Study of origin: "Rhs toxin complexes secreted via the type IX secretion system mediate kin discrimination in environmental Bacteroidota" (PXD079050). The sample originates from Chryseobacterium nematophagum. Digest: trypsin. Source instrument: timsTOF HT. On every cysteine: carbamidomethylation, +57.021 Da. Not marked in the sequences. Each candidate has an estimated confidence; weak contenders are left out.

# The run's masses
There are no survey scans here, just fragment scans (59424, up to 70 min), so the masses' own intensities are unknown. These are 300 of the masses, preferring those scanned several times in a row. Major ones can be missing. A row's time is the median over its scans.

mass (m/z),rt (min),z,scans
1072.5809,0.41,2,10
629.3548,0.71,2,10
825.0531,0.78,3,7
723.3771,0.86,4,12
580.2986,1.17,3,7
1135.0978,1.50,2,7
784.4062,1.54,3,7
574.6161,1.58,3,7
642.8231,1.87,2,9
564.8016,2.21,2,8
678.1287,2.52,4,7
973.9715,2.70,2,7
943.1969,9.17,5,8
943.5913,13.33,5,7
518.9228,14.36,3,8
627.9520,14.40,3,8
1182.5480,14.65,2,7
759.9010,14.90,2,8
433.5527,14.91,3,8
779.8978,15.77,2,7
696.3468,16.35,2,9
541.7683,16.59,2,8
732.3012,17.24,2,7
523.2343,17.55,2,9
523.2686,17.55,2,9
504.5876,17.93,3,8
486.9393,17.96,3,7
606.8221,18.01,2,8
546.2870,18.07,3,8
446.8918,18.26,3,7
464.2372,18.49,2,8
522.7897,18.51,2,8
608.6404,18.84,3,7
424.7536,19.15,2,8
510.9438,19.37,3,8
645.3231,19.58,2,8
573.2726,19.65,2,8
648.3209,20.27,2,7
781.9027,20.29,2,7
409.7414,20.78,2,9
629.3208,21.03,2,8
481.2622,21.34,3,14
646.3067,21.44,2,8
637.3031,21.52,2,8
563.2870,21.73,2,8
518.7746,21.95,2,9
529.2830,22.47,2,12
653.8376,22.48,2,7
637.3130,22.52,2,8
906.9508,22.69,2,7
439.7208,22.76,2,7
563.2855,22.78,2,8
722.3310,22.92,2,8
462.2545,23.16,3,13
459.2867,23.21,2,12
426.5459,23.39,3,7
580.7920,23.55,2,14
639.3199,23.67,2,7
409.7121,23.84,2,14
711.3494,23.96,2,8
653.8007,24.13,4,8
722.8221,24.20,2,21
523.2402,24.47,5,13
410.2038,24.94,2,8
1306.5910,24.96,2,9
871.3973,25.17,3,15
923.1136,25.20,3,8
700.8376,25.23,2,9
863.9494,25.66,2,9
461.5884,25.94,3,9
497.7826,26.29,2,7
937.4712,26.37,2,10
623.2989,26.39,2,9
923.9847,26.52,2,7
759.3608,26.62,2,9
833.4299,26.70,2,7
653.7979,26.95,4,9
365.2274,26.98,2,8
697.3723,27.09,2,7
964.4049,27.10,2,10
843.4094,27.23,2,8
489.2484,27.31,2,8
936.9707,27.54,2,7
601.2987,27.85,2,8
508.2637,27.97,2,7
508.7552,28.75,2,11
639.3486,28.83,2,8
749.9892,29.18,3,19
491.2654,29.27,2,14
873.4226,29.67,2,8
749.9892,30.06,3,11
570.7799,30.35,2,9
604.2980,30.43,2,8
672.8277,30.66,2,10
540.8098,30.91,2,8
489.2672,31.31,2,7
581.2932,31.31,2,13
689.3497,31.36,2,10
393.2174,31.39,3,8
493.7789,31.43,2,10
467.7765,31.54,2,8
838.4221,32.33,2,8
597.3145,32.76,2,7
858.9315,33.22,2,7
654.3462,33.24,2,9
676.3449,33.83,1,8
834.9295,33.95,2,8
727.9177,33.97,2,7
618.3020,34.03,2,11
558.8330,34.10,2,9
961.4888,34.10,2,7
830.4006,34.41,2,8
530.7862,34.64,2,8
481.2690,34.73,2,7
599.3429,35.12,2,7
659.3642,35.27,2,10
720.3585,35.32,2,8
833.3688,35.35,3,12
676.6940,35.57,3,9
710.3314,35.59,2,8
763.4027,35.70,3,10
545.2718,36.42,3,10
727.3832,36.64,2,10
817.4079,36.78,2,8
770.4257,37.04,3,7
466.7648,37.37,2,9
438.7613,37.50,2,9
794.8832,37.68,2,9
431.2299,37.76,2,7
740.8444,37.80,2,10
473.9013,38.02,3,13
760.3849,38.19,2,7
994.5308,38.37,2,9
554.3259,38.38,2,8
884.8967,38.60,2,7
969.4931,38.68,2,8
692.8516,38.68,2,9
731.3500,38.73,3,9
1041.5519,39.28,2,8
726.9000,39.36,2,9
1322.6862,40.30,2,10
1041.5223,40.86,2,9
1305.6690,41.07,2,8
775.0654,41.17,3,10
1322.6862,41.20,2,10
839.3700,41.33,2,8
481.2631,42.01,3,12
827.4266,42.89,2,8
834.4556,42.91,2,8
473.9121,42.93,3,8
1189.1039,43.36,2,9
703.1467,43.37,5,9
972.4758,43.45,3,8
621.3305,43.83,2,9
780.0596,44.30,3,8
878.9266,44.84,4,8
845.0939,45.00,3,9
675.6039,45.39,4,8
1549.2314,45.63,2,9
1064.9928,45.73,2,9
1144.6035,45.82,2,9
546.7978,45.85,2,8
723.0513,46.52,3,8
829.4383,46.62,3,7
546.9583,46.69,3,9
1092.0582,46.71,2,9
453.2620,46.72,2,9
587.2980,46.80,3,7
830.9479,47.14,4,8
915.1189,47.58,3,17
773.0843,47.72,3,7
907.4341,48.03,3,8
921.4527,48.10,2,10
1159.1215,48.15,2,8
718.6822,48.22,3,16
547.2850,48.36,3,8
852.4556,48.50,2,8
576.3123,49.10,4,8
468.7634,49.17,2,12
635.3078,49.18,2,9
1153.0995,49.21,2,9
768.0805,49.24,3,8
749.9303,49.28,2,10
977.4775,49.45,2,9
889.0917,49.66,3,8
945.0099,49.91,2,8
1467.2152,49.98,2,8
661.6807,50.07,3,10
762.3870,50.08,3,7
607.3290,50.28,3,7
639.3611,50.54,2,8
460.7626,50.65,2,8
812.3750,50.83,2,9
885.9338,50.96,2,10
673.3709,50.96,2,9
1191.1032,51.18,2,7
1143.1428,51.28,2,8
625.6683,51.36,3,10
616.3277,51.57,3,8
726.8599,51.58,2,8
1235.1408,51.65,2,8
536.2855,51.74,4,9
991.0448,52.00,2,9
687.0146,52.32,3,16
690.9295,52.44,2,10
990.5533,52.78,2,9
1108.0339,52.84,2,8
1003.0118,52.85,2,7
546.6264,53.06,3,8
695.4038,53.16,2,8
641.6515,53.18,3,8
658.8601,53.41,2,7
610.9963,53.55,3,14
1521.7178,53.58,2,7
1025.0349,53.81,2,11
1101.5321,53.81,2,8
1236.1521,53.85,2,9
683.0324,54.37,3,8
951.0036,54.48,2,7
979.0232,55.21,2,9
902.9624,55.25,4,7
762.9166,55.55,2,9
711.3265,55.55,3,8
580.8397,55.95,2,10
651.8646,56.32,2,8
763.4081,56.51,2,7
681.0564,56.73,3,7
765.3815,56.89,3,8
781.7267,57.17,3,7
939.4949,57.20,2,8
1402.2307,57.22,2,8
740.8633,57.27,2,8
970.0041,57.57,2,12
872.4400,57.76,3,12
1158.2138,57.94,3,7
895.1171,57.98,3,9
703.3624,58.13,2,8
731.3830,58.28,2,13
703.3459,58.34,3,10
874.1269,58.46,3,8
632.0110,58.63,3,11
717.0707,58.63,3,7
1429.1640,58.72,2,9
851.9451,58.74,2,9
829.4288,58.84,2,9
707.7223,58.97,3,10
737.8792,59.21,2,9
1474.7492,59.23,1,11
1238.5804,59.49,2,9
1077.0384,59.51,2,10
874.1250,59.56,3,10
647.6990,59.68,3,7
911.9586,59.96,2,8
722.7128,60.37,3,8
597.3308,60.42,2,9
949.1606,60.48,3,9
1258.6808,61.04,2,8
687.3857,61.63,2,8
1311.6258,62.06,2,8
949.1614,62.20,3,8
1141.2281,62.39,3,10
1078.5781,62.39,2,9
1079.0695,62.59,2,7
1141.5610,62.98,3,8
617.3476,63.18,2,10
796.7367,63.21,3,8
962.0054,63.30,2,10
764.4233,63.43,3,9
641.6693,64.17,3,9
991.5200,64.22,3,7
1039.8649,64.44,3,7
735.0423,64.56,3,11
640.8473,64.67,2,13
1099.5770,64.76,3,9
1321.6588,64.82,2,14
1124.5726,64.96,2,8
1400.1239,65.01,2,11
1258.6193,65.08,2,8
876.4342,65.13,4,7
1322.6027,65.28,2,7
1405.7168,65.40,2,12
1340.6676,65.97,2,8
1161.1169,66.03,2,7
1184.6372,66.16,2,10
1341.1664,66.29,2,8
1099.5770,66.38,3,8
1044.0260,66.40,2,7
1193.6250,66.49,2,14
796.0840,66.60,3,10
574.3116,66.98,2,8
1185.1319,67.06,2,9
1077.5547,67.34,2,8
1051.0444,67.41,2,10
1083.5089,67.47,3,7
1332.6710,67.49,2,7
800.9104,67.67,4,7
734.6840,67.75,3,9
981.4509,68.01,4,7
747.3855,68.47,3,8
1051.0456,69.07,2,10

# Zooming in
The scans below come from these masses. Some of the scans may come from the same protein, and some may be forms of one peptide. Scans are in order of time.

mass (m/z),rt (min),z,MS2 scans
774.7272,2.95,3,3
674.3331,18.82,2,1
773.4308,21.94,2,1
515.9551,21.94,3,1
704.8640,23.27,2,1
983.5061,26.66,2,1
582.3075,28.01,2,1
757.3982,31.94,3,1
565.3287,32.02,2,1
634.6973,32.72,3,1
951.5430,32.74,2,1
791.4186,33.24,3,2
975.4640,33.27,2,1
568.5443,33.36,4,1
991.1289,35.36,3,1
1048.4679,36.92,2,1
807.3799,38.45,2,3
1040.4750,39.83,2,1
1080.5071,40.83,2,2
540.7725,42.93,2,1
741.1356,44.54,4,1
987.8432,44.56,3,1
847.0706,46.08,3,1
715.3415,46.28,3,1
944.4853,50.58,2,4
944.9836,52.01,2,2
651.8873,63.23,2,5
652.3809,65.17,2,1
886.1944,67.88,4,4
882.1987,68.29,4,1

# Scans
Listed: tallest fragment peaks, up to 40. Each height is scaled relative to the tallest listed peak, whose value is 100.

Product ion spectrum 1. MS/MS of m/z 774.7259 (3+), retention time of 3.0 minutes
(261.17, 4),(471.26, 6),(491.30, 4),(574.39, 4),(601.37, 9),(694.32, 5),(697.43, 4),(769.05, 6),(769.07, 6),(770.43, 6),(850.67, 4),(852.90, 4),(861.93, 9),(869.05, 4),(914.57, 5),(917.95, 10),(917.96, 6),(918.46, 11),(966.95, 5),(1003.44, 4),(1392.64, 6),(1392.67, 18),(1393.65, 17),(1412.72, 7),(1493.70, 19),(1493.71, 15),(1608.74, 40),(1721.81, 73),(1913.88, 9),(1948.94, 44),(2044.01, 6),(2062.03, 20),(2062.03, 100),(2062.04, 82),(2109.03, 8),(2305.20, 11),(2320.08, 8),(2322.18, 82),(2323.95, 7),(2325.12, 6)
Annotation: y(12) (1392.67), y(13) +T (1493.70), y(14) +D (1608.74), y(15) +I (1721.81), y(16)++ +L (917.95), y(17) +N (1948.94), y(18) +L (2062.03), b(5) (601.37), y(15)-NH3++ (852.90), b(4)-NH3 (471.26), b(6)-NH3 (697.43), b(18)-NH3 (2044.01), prec-NH3+++ (769.05), prec (2322.18)
Best candidate: FILNLIDTPGHVDFSYEVSR
Certainty: 90%
From: Elongation factor 4 (lepA, A0A3M7LFE7)

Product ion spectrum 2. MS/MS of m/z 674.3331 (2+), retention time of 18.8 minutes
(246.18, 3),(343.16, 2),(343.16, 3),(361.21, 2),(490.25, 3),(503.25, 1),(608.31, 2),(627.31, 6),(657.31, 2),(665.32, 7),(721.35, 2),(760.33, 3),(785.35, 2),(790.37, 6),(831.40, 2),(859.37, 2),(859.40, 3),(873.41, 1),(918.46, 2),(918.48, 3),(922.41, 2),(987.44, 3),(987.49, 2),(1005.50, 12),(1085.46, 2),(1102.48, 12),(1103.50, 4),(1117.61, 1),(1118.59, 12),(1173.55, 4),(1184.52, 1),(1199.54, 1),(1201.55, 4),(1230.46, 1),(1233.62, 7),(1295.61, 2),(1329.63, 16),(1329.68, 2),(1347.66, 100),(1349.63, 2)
Annotation: y(2) +VK (246.18), y(3) +D (361.21), y(4) +E (490.25), y(5) +H (627.31), y(6) +Y (790.37), y(7) +K (918.46), y(8) +S (1005.50), y(8)++ (503.25), y(9) +I (1118.59), y(10) +D (1233.62), b(3) +NDI (343.16), b(6) +SKY (721.35), b(8) +HE (987.44), b(9) +D (1102.48), b(10) +V (1201.55), y(8)-H2O (987.49), y(10)-H2O++ (608.31), b(9)-NH3 (1085.46), b(10)-NH3 (1184.52), a(10) (1173.55), prec-H2O++ (665.32), prec (1347.66)
Best candidate: NDISKYHEDVK
Certainty: 99%
From: oligopeptidase A (D1632_06340, A0A3M7LB48)

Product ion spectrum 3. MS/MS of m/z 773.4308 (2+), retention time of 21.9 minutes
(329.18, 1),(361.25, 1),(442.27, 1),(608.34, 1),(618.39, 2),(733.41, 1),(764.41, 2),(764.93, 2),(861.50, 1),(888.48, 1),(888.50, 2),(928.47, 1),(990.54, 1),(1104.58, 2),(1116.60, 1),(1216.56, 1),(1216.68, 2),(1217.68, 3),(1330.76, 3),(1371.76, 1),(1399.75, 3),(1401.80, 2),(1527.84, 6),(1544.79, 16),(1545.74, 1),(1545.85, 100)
Annotation: y(3) +TLK (361.25), y(5) +KE (618.39), y(6) +D (733.41), y(7) +K (861.50), y(8) +E (990.54), y(9) +N (1104.58), y(10) +L (1217.68), y(11) +L (1330.76), y(12) +A (1401.80), b(4) (329.18), b(5) +L (442.27), b(9) (928.47), b(13) (1399.75), a(13) (1371.76), prec-H2O++ (764.41), prec-NH3++ (764.93), prec (1545.85)
Best candidate: SGALLNEKDKETLK
Certainty: 99%
From: oligopeptidase A (D1632_06340, A0A3M7LB48)

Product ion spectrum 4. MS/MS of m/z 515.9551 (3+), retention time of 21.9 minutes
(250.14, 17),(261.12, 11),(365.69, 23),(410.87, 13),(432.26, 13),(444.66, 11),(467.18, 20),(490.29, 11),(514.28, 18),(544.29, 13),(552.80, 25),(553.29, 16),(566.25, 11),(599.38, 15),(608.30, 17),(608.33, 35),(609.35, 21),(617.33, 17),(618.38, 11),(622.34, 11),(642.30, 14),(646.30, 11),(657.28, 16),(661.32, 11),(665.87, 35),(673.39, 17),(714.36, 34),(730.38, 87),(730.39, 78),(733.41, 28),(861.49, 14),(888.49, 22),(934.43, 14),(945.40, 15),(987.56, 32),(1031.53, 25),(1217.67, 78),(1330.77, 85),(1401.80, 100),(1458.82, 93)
Same neutral mass as scan 3, at another charge and at about the same time. Shared peaks include scan 3's y(5), y(6), y(7), y(10), y(11) and y(12).
Annotation: y(4) (490.29), y(5) +K (618.38), y(6) +D (733.41), y(7) +K (861.49), y(9)++ +NE (552.80), y(10) +L (1217.67), y(11) +L (1330.77), y(11)++ (665.87), y(12) +A (1401.80), y(13) +G (1458.82), y(9)-NH3++ (544.29)
Best candidate: SGALLNEKDKETLK
Certainty: 99%
From: oligopeptidase A (D1632_06340, A0A3M7LB48)

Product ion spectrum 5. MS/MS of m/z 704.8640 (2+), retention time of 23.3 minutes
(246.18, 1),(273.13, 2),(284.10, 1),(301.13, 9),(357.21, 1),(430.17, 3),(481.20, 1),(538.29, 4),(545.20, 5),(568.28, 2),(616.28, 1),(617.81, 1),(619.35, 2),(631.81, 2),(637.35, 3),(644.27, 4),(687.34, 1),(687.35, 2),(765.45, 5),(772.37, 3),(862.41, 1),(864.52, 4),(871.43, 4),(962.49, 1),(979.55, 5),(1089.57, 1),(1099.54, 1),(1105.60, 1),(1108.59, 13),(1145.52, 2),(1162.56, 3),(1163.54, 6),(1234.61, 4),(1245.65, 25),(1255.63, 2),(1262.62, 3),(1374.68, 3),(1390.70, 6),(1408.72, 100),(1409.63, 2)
Annotation: y(2) +VK (246.18), y(4) +YE (538.29), y(5) +V (637.35), y(6) +K (765.45), y(7) +V (864.52), y(8) +D (979.55), y(9) +E (1108.59), y(10) +H (1245.65), b(2) +YH (301.13), b(3) +E (430.17), b(4) +D (545.20), b(5) +V (644.27), b(6) +K (772.37), b(7) +V (871.43), b(9) +YE (1163.54), b(10) +V (1262.62), b(10)++ (631.81), y(3)-H2O (357.21), y(5)-H2O (619.35), b(9)-H2O (1145.52), a(2) (273.13), a(10) (1234.61), prec (1408.72), int. HEDV (481.20)
Best candidate: YHEDVKVYEVK
Certainty: 99%
From: oligopeptidase A (D1632_06340, A0A3M7LB48)

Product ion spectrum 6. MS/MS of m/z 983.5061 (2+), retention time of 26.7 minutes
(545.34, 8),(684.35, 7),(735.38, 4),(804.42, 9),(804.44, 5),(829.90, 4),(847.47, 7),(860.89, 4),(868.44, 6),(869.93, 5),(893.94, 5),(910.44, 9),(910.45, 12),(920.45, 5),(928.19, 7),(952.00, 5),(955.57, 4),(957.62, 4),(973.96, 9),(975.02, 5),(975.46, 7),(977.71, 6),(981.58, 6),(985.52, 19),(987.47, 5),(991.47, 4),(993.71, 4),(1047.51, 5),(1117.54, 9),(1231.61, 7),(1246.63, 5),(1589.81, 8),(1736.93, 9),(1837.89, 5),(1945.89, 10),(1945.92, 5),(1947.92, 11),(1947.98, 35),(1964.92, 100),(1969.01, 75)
Annotation: y(4) (545.34), y(7) +GSD (804.42), y(10) +GAD (1047.51), y(12) +IA (1231.61), y(17)++ (868.44), b(8) (847.47)
Best candidate: TKFNSGVIAGADGSDKIER as its M+1 isotope
Certainty: 75%
From: Peptidylprolyl isomerase (D1632_14250, A0A3M7L9P6), if the peptide is right

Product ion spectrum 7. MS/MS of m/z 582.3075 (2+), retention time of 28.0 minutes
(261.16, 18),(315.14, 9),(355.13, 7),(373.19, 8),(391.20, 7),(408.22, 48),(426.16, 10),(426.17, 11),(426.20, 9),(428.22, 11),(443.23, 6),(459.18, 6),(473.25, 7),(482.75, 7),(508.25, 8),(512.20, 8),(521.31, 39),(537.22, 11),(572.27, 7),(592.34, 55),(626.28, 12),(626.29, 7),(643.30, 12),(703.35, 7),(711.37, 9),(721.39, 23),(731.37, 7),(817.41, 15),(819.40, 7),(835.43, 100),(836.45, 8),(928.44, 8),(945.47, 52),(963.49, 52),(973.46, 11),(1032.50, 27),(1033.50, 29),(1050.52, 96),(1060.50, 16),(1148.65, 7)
Annotation: y(2) +NK (261.16), y(3) +F (408.22), y(4) +L (521.31), y(5) +A (592.34), y(6) +E (721.39), y(7) +N (835.43), y(8) +Q (963.49), y(9) +S (1050.52), b(5) (572.27), b(6) +A (643.30), y(3)-NH3 (391.20), y(7)-H2O (817.41), y(8)-H2O (945.47), y(9)-NH3 (1033.50), b(4)-NH3 (426.20), b(6)-NH3 (626.28), int. SQNE (459.18)
Best candidate: ISQNEALFNK
Certainty: 99%
From: oligopeptidase A (D1632_06340, A0A3M7LB48)

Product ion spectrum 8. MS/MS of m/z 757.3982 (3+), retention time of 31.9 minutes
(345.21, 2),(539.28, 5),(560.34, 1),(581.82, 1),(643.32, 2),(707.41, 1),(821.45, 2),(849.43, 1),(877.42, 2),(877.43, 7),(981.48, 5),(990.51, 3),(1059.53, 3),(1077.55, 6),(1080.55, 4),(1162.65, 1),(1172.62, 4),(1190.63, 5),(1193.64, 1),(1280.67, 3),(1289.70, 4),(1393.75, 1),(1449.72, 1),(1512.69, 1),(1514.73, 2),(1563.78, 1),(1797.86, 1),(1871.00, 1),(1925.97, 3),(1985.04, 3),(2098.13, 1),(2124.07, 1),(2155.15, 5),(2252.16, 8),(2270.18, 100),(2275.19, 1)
Annotation: y(3) +PTK (345.21), y(5) +SK (560.34), y(6) +F (707.41), y(7) +N (821.45), y(8) +C (981.48), y(9) +V (1080.55), y(10) +I (1193.64), y(11) +S (1280.67), y(12) +I (1393.75), y(16) (1871.00), y(17) +N (1985.04), y(18) +I (2098.13), y(19) +G (2155.15), b(6) (643.32), b(8) +PH (877.43), b(9) +I (990.51), b(10) +S (1077.55), b(10)++ (539.28), b(11) +I (1190.63), b(12) +V (1289.70), b(13) +C (1449.72), b(14) +N (1563.78), b(16) +FS (1797.86), b(17) +K (1925.97), b(19) +PT (2124.07), b(10)-H2O (1059.53), b(11)-H2O (1172.62), a(8) (849.43), prec (2270.18)
Best candidate: DGINSRPHISIVCNFSKPTK
Certainty: 99%
From: oligopeptidase A (D1632_06340, A0A3M7LB48)

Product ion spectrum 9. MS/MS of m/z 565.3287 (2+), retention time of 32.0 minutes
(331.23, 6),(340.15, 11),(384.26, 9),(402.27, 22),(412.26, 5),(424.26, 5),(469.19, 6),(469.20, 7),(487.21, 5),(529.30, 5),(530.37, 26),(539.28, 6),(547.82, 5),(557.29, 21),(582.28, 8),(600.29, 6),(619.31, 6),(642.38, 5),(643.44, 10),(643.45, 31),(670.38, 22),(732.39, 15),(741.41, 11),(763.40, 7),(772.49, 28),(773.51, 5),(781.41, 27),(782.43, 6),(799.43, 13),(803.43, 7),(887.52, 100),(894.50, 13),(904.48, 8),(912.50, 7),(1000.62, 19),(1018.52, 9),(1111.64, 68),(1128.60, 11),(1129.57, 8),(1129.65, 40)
Annotation: y(3) +LAK (331.23), y(4) +A (402.27), y(5) +K (530.37), y(6) +L (643.45), y(7) +E (772.49), y(8) +D (887.52), y(9) +I (1000.62), b(4) (487.21), b(5) +L (600.29), b(7) +KA (799.43), b(8) +L (912.50), y(4)-H2O (384.26), b(3)-H2O (340.15), b(4)-H2O (469.20), b(5)-H2O (582.28), b(7)-H2O (781.41), b(8)-H2O (894.50), prec (1129.65)
Best candidate: EIDELKALAK
Certainty: 99%
From: oligopeptidase A (D1632_06340, A0A3M7LB48)

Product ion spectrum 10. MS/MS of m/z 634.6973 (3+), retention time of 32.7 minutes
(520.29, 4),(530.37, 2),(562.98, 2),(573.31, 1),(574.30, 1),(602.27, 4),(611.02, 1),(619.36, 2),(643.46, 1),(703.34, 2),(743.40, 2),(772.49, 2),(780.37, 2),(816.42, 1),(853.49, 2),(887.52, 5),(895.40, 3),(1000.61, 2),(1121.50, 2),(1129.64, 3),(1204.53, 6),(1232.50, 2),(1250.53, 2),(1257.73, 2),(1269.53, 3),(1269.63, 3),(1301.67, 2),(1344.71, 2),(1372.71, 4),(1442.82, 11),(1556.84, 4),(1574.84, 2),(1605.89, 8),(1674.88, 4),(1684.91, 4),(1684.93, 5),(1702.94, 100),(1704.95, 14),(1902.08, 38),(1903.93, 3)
Relative to scan 9, the neutral mass is about 772.43 Da heavier. The peaks in common include scan 9's y(5), y(6), y(7), y(8) and y(9). Shifted by that mass: scan 9's b(5) to 1372.71 (b(12) here), b(8) to 1684.93 (b(15) here).
Annotation: y(5) (530.37), y(6) +L (643.46), y(7) +E (772.49), y(8) +D (887.52), y(9) +I (1000.61), y(10) +E (1129.64), y(11) +K (1257.73), y(13) +AN (1442.82), y(14) +Y (1605.89), y(15) +P (1702.94), y(16)+++ +K (611.02), b(12) (1372.71), b(15) +KAL (1684.93), a(12) (1344.71), prec (1902.08), int. PYANK (574.30), int. PYANKE (703.34)
Best candidate: AKPYANKEIDELKALAK
Certainty: 99%
From: oligopeptidase A (D1632_06340, A0A3M7LB48)

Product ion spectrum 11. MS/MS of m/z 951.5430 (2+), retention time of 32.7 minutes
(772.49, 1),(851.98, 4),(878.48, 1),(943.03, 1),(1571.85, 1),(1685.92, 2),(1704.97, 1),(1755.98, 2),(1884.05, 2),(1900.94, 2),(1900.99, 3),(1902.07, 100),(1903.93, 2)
Annotation: y(7) (772.49), y(15)++ (851.98), b(14) (1571.85), b(16) +LA (1755.98), b(16)++ (878.48), y(15)-NH3 (1685.92), prec-NH3++ (943.03), prec (1902.07)
Best candidate: AKPYANKEIDELKALAK
Certainty: 90%
From: oligopeptidase A (D1632_06340, A0A3M7LB48)

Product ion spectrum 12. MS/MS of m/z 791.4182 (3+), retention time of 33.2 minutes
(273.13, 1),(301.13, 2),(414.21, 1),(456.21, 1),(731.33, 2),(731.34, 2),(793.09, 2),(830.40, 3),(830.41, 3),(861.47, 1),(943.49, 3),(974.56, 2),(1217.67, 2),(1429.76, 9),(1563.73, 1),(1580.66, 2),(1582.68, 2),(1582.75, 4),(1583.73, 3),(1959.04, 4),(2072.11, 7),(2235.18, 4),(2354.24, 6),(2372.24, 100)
Annotation: y(7) (861.47), y(8) +I (974.56), y(10) +DK (1217.67), y(12) +PD (1429.76), y(17) (1959.04), y(18) +I (2072.11), y(19) +Y (2235.18), b(2) +HY (301.13), b(3) +I (414.21), b(6) +TSE (731.34), b(7) +V (830.41), b(8) +L (943.49), a(2) (273.13), prec (2372.24), int. PDDK (456.21)
Best candidate: HYITSEVLPDDKIEKIEQSK
Certainty: 90%
From: oligopeptidase A (D1632_06340, A0A3M7LB48)

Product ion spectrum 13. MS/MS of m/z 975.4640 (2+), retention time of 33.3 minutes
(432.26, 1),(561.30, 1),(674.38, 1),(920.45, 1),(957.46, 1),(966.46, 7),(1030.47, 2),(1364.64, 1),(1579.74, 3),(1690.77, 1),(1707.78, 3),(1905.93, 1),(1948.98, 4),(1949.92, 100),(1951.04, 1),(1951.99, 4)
Annotation: y(3) +KER (432.26), y(4) +E (561.30), y(5) +L (674.38), y(7) +MD (920.45), y(11) (1364.64), y(13) +SQ (1579.74), y(14) +Q (1707.78), b(9) (1030.47), y(14)-NH3 (1690.77), prec-H2O++ (966.46), prec (1949.92)
Best candidate: ELQSQTLDDMDLEKER
Certainty: 90%
From: Elongation factor 4 (lepA, A0A3M7LFE7)

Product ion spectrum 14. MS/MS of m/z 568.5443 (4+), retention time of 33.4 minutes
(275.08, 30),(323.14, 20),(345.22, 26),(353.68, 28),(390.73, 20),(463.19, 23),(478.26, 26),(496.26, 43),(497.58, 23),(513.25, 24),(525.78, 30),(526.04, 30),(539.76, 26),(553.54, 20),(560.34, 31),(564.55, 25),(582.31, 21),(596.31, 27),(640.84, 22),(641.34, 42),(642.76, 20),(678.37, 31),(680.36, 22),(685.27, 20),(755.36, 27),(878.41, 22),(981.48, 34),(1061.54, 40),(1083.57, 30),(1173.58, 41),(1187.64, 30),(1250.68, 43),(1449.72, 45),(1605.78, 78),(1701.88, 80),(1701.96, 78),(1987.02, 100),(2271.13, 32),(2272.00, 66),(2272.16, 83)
Compared with scan 8, the neutral mass is about 0.98 Da heavier. The peaks in common include scan 8's y(3), y(5) and y(8). Moved by the same mass, divided by the ion's charge: scan 8's b(8) to 878.41, b(10)++ to 539.76.
Annotation: y(3) +PTK (345.22), y(5) +SK (560.34), y(8) +CNF (981.48), y(11)++ +SIV (640.84), b(8) (878.41), b(9)++ +I (496.26), b(10)++ +S (539.76), b(11)++ +I (596.31), b(11)-H2O (1173.58)
Best candidate: DGIN(+0.98)SRPHISIVCNFSKPTK
Certainty: 80%
From: oligopeptidase A (D1632_06340, A0A3M7LB48), if the peptide is right

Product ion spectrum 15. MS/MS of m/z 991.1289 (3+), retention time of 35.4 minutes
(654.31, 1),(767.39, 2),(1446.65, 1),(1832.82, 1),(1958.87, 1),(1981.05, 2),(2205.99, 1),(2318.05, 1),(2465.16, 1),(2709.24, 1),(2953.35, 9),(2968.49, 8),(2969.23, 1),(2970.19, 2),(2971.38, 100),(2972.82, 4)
Annotation: y(5) (654.31), y(6) +L (767.39), y(19) (2465.16), y(21) +DE (2709.24), b(11) (1446.65), b(14) +EEQ (1832.82), b(18) (2318.05), prec (2971.38)
Best candidate: VYDEKEKYNYNEEQQMLLNETYK
Certainty: 90%
From: oligopeptidase A (D1632_06340, A0A3M7LB48)

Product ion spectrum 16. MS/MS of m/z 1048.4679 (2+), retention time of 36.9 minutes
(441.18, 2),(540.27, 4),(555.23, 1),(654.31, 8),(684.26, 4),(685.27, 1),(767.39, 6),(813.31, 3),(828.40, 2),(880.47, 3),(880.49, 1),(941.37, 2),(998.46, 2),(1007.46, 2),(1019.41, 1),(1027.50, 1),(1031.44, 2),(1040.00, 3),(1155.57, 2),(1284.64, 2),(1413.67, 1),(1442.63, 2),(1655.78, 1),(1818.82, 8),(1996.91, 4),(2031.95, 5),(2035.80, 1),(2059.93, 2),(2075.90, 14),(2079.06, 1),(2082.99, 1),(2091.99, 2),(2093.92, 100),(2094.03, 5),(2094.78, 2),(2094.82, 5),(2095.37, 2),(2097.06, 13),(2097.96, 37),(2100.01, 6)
Against scan 15, this peptide measures about 875.44 Da lighter. Shared peaks include that scan's y(5) and y(6). Moved by the same mass: scan 15's b(18) to 1442.63 (b(11) here).
Annotation: y(4) (540.27), y(5) +N (654.31), y(6) +L (767.39), y(7) +L (880.47), y(8) +M(+15.99) (1027.50), y(9) +Q (1155.57), y(13) (1655.78), y(13)++ (828.40), y(14) +Y (1818.82), b(3) +YNY (441.18), b(4) +N (555.23), b(5) +E (684.26), b(6) +E (813.31), b(7) +Q (941.37), b(11) (1442.63)
Best candidate: YNYNEEQQM(+15.99)LLNETYK
Certainty: 99%
From: oligopeptidase A (D1632_06340, A0A3M7LB48)

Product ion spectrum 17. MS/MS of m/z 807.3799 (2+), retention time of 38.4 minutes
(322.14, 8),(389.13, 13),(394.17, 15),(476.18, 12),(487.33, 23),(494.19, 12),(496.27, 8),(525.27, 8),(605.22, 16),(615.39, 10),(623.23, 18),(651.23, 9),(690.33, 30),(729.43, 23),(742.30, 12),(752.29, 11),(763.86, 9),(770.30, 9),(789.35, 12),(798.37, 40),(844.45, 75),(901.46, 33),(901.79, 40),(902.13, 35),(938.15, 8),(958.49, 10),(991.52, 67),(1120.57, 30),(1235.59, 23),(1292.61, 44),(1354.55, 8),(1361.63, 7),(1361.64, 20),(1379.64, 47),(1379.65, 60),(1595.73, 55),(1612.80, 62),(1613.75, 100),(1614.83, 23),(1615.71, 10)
Annotation: y(4) (487.33), y(5) +Q (615.39), y(6) +N (729.43), y(7) +D (844.45), y(8) +F (991.52), y(8)++ (496.27), y(9) +E (1120.57), y(10) +D (1235.59), y(11) +G (1292.61), y(12) +S (1379.64), y(12)++ (690.33), y(13)++ +F (763.86), b(3) +SFS (322.14), b(5) +GD (494.19), b(6) +E (623.23), b(7) +F (770.30), b(12) (1354.55), y(12)-H2O (1361.64), b(5)-H2O (476.18), b(6)-H2O (605.22), b(7)-H2O (752.29), a(7) (742.30), prec-H2O++ (798.37), prec (1613.75), int. SGDE (389.13)
Best candidate: SFSGDEFDNQNLIK
Certainty: 99%
From: oligopeptidase A (D1632_06340, A0A3M7LB48)

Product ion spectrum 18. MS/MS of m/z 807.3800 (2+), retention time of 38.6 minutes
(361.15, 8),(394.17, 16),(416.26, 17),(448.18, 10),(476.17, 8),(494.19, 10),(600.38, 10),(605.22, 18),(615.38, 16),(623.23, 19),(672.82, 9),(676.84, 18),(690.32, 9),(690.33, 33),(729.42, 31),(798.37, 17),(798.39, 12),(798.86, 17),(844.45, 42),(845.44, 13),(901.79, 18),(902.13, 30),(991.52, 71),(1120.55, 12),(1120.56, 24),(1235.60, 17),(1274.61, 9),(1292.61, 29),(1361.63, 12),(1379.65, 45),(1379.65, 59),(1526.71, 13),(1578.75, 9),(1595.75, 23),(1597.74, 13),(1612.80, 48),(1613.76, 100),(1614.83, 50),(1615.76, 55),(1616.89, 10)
Same precursor as scan 17 and at about the same time. Recurring here: that scan's y(6), y(7), y(8), y(9), y(10), y(11), y(12) and y(12)++.
Annotation: y(5) (615.38), y(6) +N (729.42), y(7) +D (844.45), y(8) +F (991.52), y(9) +E (1120.56), y(10) +D (1235.60), y(11) +G (1292.61), y(12) +S (1379.65), y(12)++ (690.33), y(13) +F (1526.71), b(5) (494.19), b(6) +E (623.23), y(11)-H2O (1274.61), y(12)-H2O (1361.63), b(4)-H2O (361.15), b(5)-H2O (476.17), b(6)-H2O (605.22), prec-H2O++ (798.37), prec-NH3++ (798.86), prec (1613.76)
Best candidate: SFSGDEFDNQNLIK
Certainty: 99%
From: oligopeptidase A (D1632_06340, A0A3M7LB48)

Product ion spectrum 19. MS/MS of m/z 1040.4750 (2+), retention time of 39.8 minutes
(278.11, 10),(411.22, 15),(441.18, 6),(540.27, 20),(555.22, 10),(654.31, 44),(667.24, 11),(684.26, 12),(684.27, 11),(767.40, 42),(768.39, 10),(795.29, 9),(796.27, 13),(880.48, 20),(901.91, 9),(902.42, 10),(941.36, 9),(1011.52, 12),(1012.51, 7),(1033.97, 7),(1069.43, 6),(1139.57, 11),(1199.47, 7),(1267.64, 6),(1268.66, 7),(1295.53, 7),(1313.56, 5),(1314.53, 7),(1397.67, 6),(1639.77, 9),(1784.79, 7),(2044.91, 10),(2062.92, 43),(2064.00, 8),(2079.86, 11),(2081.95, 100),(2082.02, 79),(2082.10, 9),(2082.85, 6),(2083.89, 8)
Compared with scan 16, the neutral mass is about 15.99 Da lighter. Shared peaks include scan 16's b(3), b(4), b(5), b(7), y(4), y(5), y(6) and y(7). Shifted by that mass: scan 16's y(8) to 1011.52, y(9) to 1139.57, y(13) to 1639.77.
Annotation: y(3) +TYK (411.22), y(4) +E (540.27), y(5) +N (654.31), y(6) +L (767.40), y(7) +L (880.48), y(8) +M (1011.52), y(9) +Q (1139.57), y(10) +Q (1267.64), y(13) +NEE (1639.77), y(14)++ +Y (901.91), b(2) +YN (278.11), b(3) +Y (441.18), b(4) +N (555.22), b(5) +E (684.26), b(7) +EQ (941.36), b(8) +Q (1069.43), b(10) +ML (1313.56), y(14)-H2O (1784.79), b(5)-NH3 (667.24), b(6)-H2O (795.29), b(6)-NH3 (796.27), b(10)-H2O (1295.53), y(10) isotope (1268.66)
Best candidate: YNYNEEQQMLLNETYK
Certainty: 99%
From: oligopeptidase A (D1632_06340, A0A3M7LB48)

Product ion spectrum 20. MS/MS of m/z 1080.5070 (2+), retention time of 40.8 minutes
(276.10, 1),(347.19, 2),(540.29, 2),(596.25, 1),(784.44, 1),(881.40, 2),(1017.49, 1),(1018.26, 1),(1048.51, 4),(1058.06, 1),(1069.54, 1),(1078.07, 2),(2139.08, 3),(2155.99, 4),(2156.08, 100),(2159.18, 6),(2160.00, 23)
Annotation: y(3) +AEK (347.19), y(14)++ (881.40), b(9) (1017.49), prec-CH4SO++ (1048.51), prec (2160.00)
Best candidate: IDGIETM(+15.99)QIYDHAFYAEK
Certainty: 60%
From: oligopeptidase A (D1632_06340, A0A3M7LB48), if the peptide is right

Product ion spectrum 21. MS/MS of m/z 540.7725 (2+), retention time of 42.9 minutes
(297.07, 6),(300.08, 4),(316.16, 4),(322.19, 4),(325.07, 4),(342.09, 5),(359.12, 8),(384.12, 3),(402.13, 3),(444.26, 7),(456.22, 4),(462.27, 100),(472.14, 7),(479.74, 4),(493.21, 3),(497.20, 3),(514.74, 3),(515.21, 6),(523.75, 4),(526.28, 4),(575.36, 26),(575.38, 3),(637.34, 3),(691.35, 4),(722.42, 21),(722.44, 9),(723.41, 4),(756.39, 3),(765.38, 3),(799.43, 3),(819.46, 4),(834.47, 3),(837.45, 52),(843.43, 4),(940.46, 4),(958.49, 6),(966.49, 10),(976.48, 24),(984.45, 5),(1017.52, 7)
Annotation: y(4) (462.27), y(5) +L (575.36), y(6) +F (722.42), y(7) +D (837.45), y(8) +E (966.49), b(3) +NED (359.12), y(4)-H2O (444.26), int. PAF (316.16)
Best candidate: NEDFLPAFK
Certainty: 99%
From: oligopeptidase A (D1632_06340, A0A3M7LB48)

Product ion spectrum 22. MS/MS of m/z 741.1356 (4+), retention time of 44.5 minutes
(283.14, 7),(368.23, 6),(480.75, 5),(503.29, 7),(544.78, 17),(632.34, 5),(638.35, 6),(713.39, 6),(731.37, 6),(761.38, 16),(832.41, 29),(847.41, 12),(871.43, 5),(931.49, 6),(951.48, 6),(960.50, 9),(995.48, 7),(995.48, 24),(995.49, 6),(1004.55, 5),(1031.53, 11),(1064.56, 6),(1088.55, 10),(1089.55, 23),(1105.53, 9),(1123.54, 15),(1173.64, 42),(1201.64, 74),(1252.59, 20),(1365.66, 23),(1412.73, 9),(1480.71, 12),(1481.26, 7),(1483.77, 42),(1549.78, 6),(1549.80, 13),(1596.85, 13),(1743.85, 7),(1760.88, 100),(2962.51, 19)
Annotation: y(4) (503.29), y(5) +E (632.34), y(6) +E (761.38), y(7) +A (832.41), y(8) +Y (995.48), y(9) +Q (1123.54), y(10) +E (1252.59), y(11) +L (1365.66), y(13) +AI (1549.78), y(15) +PN (1760.88), b(7) (847.41), b(7)+++ (283.14), b(8) +L (960.50), b(8)++ (480.75), b(9) +A (1031.53), b(10) +G (1088.55), b(10)++ (544.78), b(11) +I (1201.64), b(13) +PN (1412.73), b(14) +A (1483.77), b(15) +I (1596.85), y(9)-H2O (1105.53), y(12)-NH3++ (731.37), y(15)-NH3 (1743.85), a(11) (1173.64), prec++ (1481.26), int. PNAILE (638.35)
Best candidate: HITHKDDLAGIPNAILEQYAEEAKER
Certainty: 99%
From: oligopeptidase A (D1632_06340, A0A3M7LB48)

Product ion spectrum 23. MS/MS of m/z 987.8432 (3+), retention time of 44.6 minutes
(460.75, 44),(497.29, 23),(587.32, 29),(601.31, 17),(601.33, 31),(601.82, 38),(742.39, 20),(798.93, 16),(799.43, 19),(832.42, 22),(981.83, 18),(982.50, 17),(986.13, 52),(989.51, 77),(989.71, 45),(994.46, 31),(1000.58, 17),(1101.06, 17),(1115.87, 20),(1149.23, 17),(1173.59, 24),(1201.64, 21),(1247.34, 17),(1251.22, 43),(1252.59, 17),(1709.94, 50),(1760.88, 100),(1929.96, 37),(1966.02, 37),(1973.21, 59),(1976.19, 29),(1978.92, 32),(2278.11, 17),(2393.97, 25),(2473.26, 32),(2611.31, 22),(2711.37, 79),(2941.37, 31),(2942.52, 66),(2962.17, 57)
The same neutral mass as scan 22, at another charge and at about the same time. Recurring here: that scan's b(11), y(7), y(10) and y(15).
Annotation: y(7) (832.42), y(10) +EQY (1252.59), y(15) (1760.88), y(22) (2473.26), y(24) +TH (2711.37), b(11) (1201.64), b(14)++ +PNA (742.39), b(15)++ +I (798.93), b(16) +L (1709.94), b(20)++ (1101.06), prec-H2O+++ (981.83), b(15)++ isotope (799.43)
Best candidate: HITHKDDLAGIPNAILEQYAEEAKER
Certainty: 90%
From: oligopeptidase A (D1632_06340, A0A3M7LB48)

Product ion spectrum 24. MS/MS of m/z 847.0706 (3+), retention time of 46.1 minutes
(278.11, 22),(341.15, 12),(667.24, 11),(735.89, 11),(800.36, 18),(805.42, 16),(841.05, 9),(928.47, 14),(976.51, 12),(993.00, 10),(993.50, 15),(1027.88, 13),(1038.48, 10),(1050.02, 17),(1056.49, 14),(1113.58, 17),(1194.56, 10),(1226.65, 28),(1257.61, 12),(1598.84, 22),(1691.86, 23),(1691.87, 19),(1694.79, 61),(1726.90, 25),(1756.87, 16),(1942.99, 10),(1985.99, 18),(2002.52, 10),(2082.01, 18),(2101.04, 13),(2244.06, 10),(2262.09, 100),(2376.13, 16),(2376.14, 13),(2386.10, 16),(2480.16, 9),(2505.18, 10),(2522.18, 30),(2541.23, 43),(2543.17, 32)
Against scan 19, this peptide measures about 459.25 Da heavier. The peaks in common include scan 19's b(2). Moved by the same mass: scan 19's y(5) to 1113.58 (y(9) here), y(6) to 1226.65 (y(10) here), y(9) to 1598.84 (y(13) here), y(10) to 1726.90 (y(14) here).
Annotation: y(9) (1113.58), y(10) +L (1226.65), y(12)++ +ML (735.89), y(13) +Q (1598.84), y(14) +Q (1726.90), y(15)++ +E (928.47), y(16)++ +E (993.00), y(17)++ +N (1050.02), y(18) +Y (2262.09), y(19) +N (2376.13), b(2) +YN (278.11), y(17)-NH3 (2082.01), y(18)-H2O (2244.06), b(5)-NH3 (667.24), prec-H2O+++ (841.05), y(16)++ isotope (993.50)
Best candidate: YNYNEEQQMLLNETYKGFVR
Certainty: 99%
From: oligopeptidase A (D1632_06340, A0A3M7LB48)

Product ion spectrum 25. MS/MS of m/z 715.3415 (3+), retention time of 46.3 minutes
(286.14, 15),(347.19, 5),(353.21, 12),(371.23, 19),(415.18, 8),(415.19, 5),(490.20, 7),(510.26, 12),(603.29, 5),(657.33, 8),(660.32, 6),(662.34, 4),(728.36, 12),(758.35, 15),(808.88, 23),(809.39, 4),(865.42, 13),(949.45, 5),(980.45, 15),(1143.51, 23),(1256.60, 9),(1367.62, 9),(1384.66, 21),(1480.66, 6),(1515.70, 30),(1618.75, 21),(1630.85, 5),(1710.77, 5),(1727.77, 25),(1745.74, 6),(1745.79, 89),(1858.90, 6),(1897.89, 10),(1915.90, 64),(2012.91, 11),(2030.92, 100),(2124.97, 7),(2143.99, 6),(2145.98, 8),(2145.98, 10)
Annotation: y(3) +AEK (347.19), y(4) +Y (510.26), y(5) +F (657.33), y(6) +A (728.36), y(7) +H (865.42), y(8) +D (980.45), y(9) +Y (1143.51), y(10) +I (1256.60), y(11) +Q (1384.66), y(12) +M (1515.70), y(12)++ (758.35), y(13)++ +T (808.88), y(14) +E (1745.79), y(16) +GI (1915.90), y(17) +D (2030.92), b(3) +IDG (286.14), y(14)-H2O (1727.77), y(16)-H2O (1897.89), y(16)-H2O++ (949.45), y(17)-H2O (2012.91), int. ETMQ (490.20)
Best candidate: IDGIETMQIYDHAFYAEK
Certainty: 99%
From: oligopeptidase A (D1632_06340, A0A3M7LB48)

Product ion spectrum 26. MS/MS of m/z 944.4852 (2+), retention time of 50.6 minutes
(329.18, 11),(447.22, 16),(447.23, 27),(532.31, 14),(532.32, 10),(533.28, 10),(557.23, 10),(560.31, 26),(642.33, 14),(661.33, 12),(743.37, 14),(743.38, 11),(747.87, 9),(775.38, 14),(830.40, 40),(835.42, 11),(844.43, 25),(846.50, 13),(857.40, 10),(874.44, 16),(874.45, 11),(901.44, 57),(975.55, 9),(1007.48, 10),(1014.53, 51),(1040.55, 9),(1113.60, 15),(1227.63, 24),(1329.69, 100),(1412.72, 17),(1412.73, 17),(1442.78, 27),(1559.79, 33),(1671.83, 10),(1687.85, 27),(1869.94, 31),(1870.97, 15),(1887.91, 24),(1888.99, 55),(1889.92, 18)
Annotation: y(5) (642.33), y(6) +T (743.37), y(7) +S (830.40), y(8) +A (901.44), y(9) +L (1014.53), y(10) +V (1113.60), y(11) +N (1227.63), y(13) +GQ (1412.72), y(14) +F (1559.79), y(15) +Q (1687.85), y(15)++ (844.43), b(3) +SLQ (329.18), b(5) +FG (533.28), b(6) +Q (661.33), b(7) +N (775.38), b(8) +V (874.44), y(15)-H2O++ (835.42), b(8)-NH3 (857.40), b(10)-H2O (1040.55)
Best candidate: SLQFGQNVLASTNAYFK
Certainty: 99%
From: oligopeptidase A (D1632_06340, A0A3M7LB48)
Probable co-eluting peptide: AEVFLPEQESGSLILTR, charge 2, m/z 945.00; its peaks: b(5) (560.31), y(8) (846.50), y(9) (975.55), y(13) (1442.78)

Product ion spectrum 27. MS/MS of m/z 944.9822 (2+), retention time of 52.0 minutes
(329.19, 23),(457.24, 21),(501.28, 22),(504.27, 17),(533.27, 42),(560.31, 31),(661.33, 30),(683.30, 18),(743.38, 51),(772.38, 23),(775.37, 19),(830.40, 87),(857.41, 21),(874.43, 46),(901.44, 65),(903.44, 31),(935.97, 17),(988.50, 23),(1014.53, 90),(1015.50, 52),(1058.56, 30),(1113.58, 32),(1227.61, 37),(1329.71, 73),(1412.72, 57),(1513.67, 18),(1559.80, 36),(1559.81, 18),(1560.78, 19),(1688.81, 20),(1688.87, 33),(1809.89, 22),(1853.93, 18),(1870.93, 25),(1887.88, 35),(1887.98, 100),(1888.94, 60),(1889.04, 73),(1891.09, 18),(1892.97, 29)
Annotation: y(3) +YFK (457.24), y(6) +TNA (743.38), y(7) +S (830.40), y(8) +A (901.44), y(9) +L (1014.53), y(10) +V (1113.58), y(11) +N (1227.61), y(13) +GQ (1412.72), y(14) +F (1559.80), b(3) +SLQ (329.19), b(5) +FG (533.27), b(6) +Q (661.33), b(7) +N (775.37), b(8) +V (874.43), b(10) +LA (1058.56), b(8)-NH3 (857.41), prec-NH3++ (935.97)
Best candidate: SLQFGQNVLASTNAYFK as its M+1 isotope
Certainty: 90%
From: oligopeptidase A (D1632_06340, A0A3M7LB48)

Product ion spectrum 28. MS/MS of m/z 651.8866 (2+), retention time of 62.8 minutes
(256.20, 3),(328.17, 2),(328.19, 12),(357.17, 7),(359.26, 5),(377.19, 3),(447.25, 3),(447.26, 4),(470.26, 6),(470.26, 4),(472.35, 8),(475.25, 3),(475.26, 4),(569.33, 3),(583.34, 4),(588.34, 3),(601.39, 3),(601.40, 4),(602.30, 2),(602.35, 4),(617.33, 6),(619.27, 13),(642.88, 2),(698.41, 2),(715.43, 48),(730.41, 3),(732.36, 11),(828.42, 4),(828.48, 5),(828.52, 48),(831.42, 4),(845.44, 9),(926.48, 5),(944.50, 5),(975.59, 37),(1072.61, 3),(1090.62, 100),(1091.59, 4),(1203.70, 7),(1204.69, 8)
Annotation: y(3) +LVK (359.26), y(4) +L (472.35), y(5) +E (601.39), y(6) +N (715.43), y(7) +L (828.52), y(8) +F (975.59), y(9) +D (1090.62), y(10) +L (1203.70), y(10)++ (602.35), b(3) +VLD (328.19), b(4) +F (475.26), b(5) +L (588.34), b(7) +NE (831.42), b(8) +L (944.50), y(6)-NH3 (698.41), y(9)-H2O (1072.61), prec-H2O++ (642.88), int. LNE (357.17), int. LNEL (470.26), y(10) isotope (1204.69)
Best candidate: VLDFLNELLVK
Certainty: 99%
From: oligopeptidase A (D1632_06340, A0A3M7LB48)

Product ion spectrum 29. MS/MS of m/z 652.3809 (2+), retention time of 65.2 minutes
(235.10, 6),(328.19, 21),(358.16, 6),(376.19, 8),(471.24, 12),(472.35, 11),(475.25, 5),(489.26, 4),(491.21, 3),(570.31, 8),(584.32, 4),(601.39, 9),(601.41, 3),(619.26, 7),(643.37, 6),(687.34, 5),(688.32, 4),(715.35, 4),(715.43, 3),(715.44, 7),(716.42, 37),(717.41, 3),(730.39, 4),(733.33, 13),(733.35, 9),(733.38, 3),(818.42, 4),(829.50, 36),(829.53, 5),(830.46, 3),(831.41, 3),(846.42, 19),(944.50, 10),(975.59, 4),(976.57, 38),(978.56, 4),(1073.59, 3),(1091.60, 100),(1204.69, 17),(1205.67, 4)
Relative to scan 28, this peptide measures about 0.99 Da heavier. Shared peaks include scan 28's b(3), b(4), y(4) and y(5). Shifted by that mass: scan 28's y(6) to 716.42, y(7) to 829.50, y(8) to 976.57, y(9) to 1091.60, y(10) to 1204.69.
Annotation: y(4) (472.35), y(5) +E (601.39), y(6) +N(+0.98) (716.42), y(7) +L (829.50), y(8) +F (976.57), y(9) +D (1091.60), y(10) +L (1204.69), b(3) +VLD (328.19), b(4) +F (475.25), y(9)-H2O (1073.59), prec-H2O++ (643.37), int. LN(+0.98)E (358.16), int. LDF (376.19), int. LN(+0.98)EL (471.24), int. DFLN(+0.98) (491.21)
Best candidate: VLDFLN(+0.98)ELLVK
Certainty: 99%
From: oligopeptidase A (D1632_06340, A0A3M7LB48)

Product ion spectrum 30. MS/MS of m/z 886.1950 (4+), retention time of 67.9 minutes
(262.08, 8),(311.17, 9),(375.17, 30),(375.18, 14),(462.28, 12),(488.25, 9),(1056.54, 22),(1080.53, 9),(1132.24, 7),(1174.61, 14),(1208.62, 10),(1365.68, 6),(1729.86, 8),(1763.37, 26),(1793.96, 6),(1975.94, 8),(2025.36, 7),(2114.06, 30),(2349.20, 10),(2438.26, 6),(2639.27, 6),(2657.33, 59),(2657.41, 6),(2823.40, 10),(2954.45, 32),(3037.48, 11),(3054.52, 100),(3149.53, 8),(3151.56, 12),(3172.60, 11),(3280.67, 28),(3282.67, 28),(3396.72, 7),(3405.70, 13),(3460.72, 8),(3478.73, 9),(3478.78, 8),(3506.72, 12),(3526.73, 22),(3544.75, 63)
Annotation: y(4) (462.28), y(9) (1080.53), y(10) +K (1208.62), y(20)++ (1174.61), y(26) (3054.52), y(27)+++ +L (1056.54), y(28) +I (3280.67), y(29)+++ +N (1132.24), b(2) +M(+15.99)N (262.08), b(3) +I (375.17), b(4) +L (488.25), y(26)-NH3 (3037.48), y(27)-H2O (3149.53), b(3)-CH4SO (311.17)
Best candidate: M(+15.99)NILTENFNTPYHSAPFNIIKNEDFLPAFK
Certainty: 90%
From: oligopeptidase A (D1632_06340, A0A3M7LB48)

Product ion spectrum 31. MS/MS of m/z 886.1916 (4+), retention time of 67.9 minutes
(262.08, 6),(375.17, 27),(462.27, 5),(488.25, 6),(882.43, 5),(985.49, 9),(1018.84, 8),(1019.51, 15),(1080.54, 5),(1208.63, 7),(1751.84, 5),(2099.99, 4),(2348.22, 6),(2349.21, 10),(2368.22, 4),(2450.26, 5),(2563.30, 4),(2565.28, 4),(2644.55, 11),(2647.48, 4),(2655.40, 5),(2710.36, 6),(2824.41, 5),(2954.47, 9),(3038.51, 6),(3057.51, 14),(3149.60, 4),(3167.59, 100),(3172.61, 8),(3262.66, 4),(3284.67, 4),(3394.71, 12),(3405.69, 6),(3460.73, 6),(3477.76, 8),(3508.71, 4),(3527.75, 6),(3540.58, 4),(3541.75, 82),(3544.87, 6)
The same precursor as scan 30 and at about the same time. Shared peaks include scan 30's b(2), b(3), b(4), y(4), y(9) and y(10).
Annotation: y(4) (462.27), y(9) (1080.54), y(10) +K (1208.63), y(20) (2348.22), y(22) +NT (2563.30), y(23) +F (2710.36), y(24) +N (2824.41), y(26)+++ +TE (1018.84), y(27) +L (3167.59), y(29) +NI (3394.71), b(2) +M(+15.99)N (262.08), b(3) +I (375.17), b(4) +L (488.25), y(27)-H2O (3149.60), y(28)-H2O (3262.66), prec (3541.75), y(20) isotope (2349.21)
Best candidate: M(+15.99)NILTENFNTPYHSAPFNIIKNEDFLPAFK
Certainty: 90%
From: oligopeptidase A (D1632_06340, A0A3M7LB48)

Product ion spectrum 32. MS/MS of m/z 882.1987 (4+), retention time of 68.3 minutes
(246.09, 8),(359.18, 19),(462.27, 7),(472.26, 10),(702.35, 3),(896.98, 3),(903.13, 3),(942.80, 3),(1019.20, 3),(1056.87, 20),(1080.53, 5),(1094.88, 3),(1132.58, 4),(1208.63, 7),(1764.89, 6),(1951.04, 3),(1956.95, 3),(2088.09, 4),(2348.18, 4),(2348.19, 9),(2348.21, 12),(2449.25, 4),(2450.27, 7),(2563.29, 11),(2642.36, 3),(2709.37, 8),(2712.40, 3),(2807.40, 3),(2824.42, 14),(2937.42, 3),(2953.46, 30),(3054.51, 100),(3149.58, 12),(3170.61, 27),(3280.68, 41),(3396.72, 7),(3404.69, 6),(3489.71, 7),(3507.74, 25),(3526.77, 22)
Compared with scan 31, the neutral mass is about 15.97 Da lighter. Shared peaks include that scan's y(4), y(9), y(10), y(20), y(22) and y(24).
Annotation: y(4) (462.27), y(9) (1080.53), y(10) +K (1208.63), y(15)++ (896.98), y(17) +SA (1951.04), y(18) +H (2088.09), y(20) +PY (2348.21), y(21) +T (2449.25), y(22) +N (2563.29), y(24) +NF (2824.42), y(25) +E (2953.46), y(26) +T (3054.51), y(28) +IL (3280.68), b(2) +MN (246.09), b(3) +I (359.18), b(4) +L (472.26), b(6) +TE (702.35), y(24)-NH3 (2807.40), y(27)-H2O (3149.58), y(21) isotope (2450.27)
Best candidate: MNILTENFNTPYHSAPFNIIKNEDFLPAFK
Certainty: 90%
From: oligopeptidase A (D1632_06340, A0A3M7LB48)

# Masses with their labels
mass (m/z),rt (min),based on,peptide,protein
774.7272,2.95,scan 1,FILNLIDTPGHVDFSYEVSR,lepA
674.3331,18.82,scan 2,NDISKYHEDVK,oligopeptidase A (A0A3M7LB48)
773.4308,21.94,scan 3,SGALLNEKDKETLK,oligopeptidase A (A0A3M7LB48)
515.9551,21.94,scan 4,SGALLNEKDKETLK,oligopeptidase A (A0A3M7LB48)
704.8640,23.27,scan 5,YHEDVKVYEVK,oligopeptidase A (A0A3M7LB48)
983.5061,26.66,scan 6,TKFNSGVIAGADGSDKIER as its M+1 isotope (uncertain),"Peptidylprolyl isomerase (A0A3M7L9P6), if the peptide is right"
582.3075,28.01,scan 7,ISQNEALFNK,oligopeptidase A (A0A3M7LB48)
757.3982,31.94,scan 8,DGINSRPHISIVCNFSKPTK,oligopeptidase A (A0A3M7LB48)
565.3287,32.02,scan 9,EIDELKALAK,oligopeptidase A (A0A3M7LB48)
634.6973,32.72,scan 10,AKPYANKEIDELKALAK,oligopeptidase A (A0A3M7LB48)
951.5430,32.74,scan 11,AKPYANKEIDELKALAK,oligopeptidase A (A0A3M7LB48)
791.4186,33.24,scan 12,HYITSEVLPDDKIEKIEQSK,oligopeptidase A (A0A3M7LB48)
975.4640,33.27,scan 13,ELQSQTLDDMDLEKER,lepA
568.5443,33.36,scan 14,DGIN(+0.98)SRPHISIVCNFSKPTK (uncertain),"oligopeptidase A (A0A3M7LB48), if the peptide is right"
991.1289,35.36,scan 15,VYDEKEKYNYNEEQQMLLNETYK,oligopeptidase A (A0A3M7LB48)
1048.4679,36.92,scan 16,YNYNEEQQM(+15.99)LLNETYK,oligopeptidase A (A0A3M7LB48)
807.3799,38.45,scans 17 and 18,SFSGDEFDNQNLIK,oligopeptidase A (A0A3M7LB48)
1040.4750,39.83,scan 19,YNYNEEQQMLLNETYK,oligopeptidase A (A0A3M7LB48)
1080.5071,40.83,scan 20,IDGIETM(+15.99)QIYDHAFYAEK (uncertain),"oligopeptidase A (A0A3M7LB48), if the peptide is right"
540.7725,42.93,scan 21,NEDFLPAFK,oligopeptidase A (A0A3M7LB48)
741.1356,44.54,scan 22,HITHKDDLAGIPNAILEQYAEEAKER,oligopeptidase A (A0A3M7LB48)
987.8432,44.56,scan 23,HITHKDDLAGIPNAILEQYAEEAKER,oligopeptidase A (A0A3M7LB48)
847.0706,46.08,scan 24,YNYNEEQQMLLNETYKGFVR,oligopeptidase A (A0A3M7LB48)
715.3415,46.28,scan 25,IDGIETMQIYDHAFYAEK,oligopeptidase A (A0A3M7LB48)
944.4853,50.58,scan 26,SLQFGQNVLASTNAYFK,oligopeptidase A (A0A3M7LB48)
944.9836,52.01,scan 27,SLQFGQNVLASTNAYFK as its M+1 isotope,oligopeptidase A (A0A3M7LB48)
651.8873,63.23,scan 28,VLDFLNELLVK,oligopeptidase A (A0A3M7LB48)
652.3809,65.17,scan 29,VLDFLN(+0.98)ELLVK,oligopeptidase A (A0A3M7LB48)
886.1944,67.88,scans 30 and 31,M(+15.99)NILTENFNTPYHSAPFNIIKNEDFLPAFK,oligopeptidase A (A0A3M7LB48)
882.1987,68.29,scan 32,MNILTENFNTPYHSAPFNIIKNEDFLPAFK,oligopeptidase A (A0A3M7LB48)

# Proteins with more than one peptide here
- Scans 1 and 13: 2 peptides of Elongation factor 4 (lepA, A0A3M7LFE7). These scans cover residues 35-50 and 70-89 of its 598 residues.
- Scans 2, 3, 4, 5, 7, 8, 9, 10, 11, 12, 15, 16, 17, 18, 19, 21, 22, 23, 24, 25, 26, 27, 28, 29, 30, 31 and 32: 18 peptides of oligopeptidase A (D1632_06340, A0A3M7LB48). These scans cover residues 1-30, 103-112, 116-156, 166-208, 246-259, 293-338, 380-395, 430-449 and 516-535 of its 672 residues. Scans 14 and 20 may belong here too.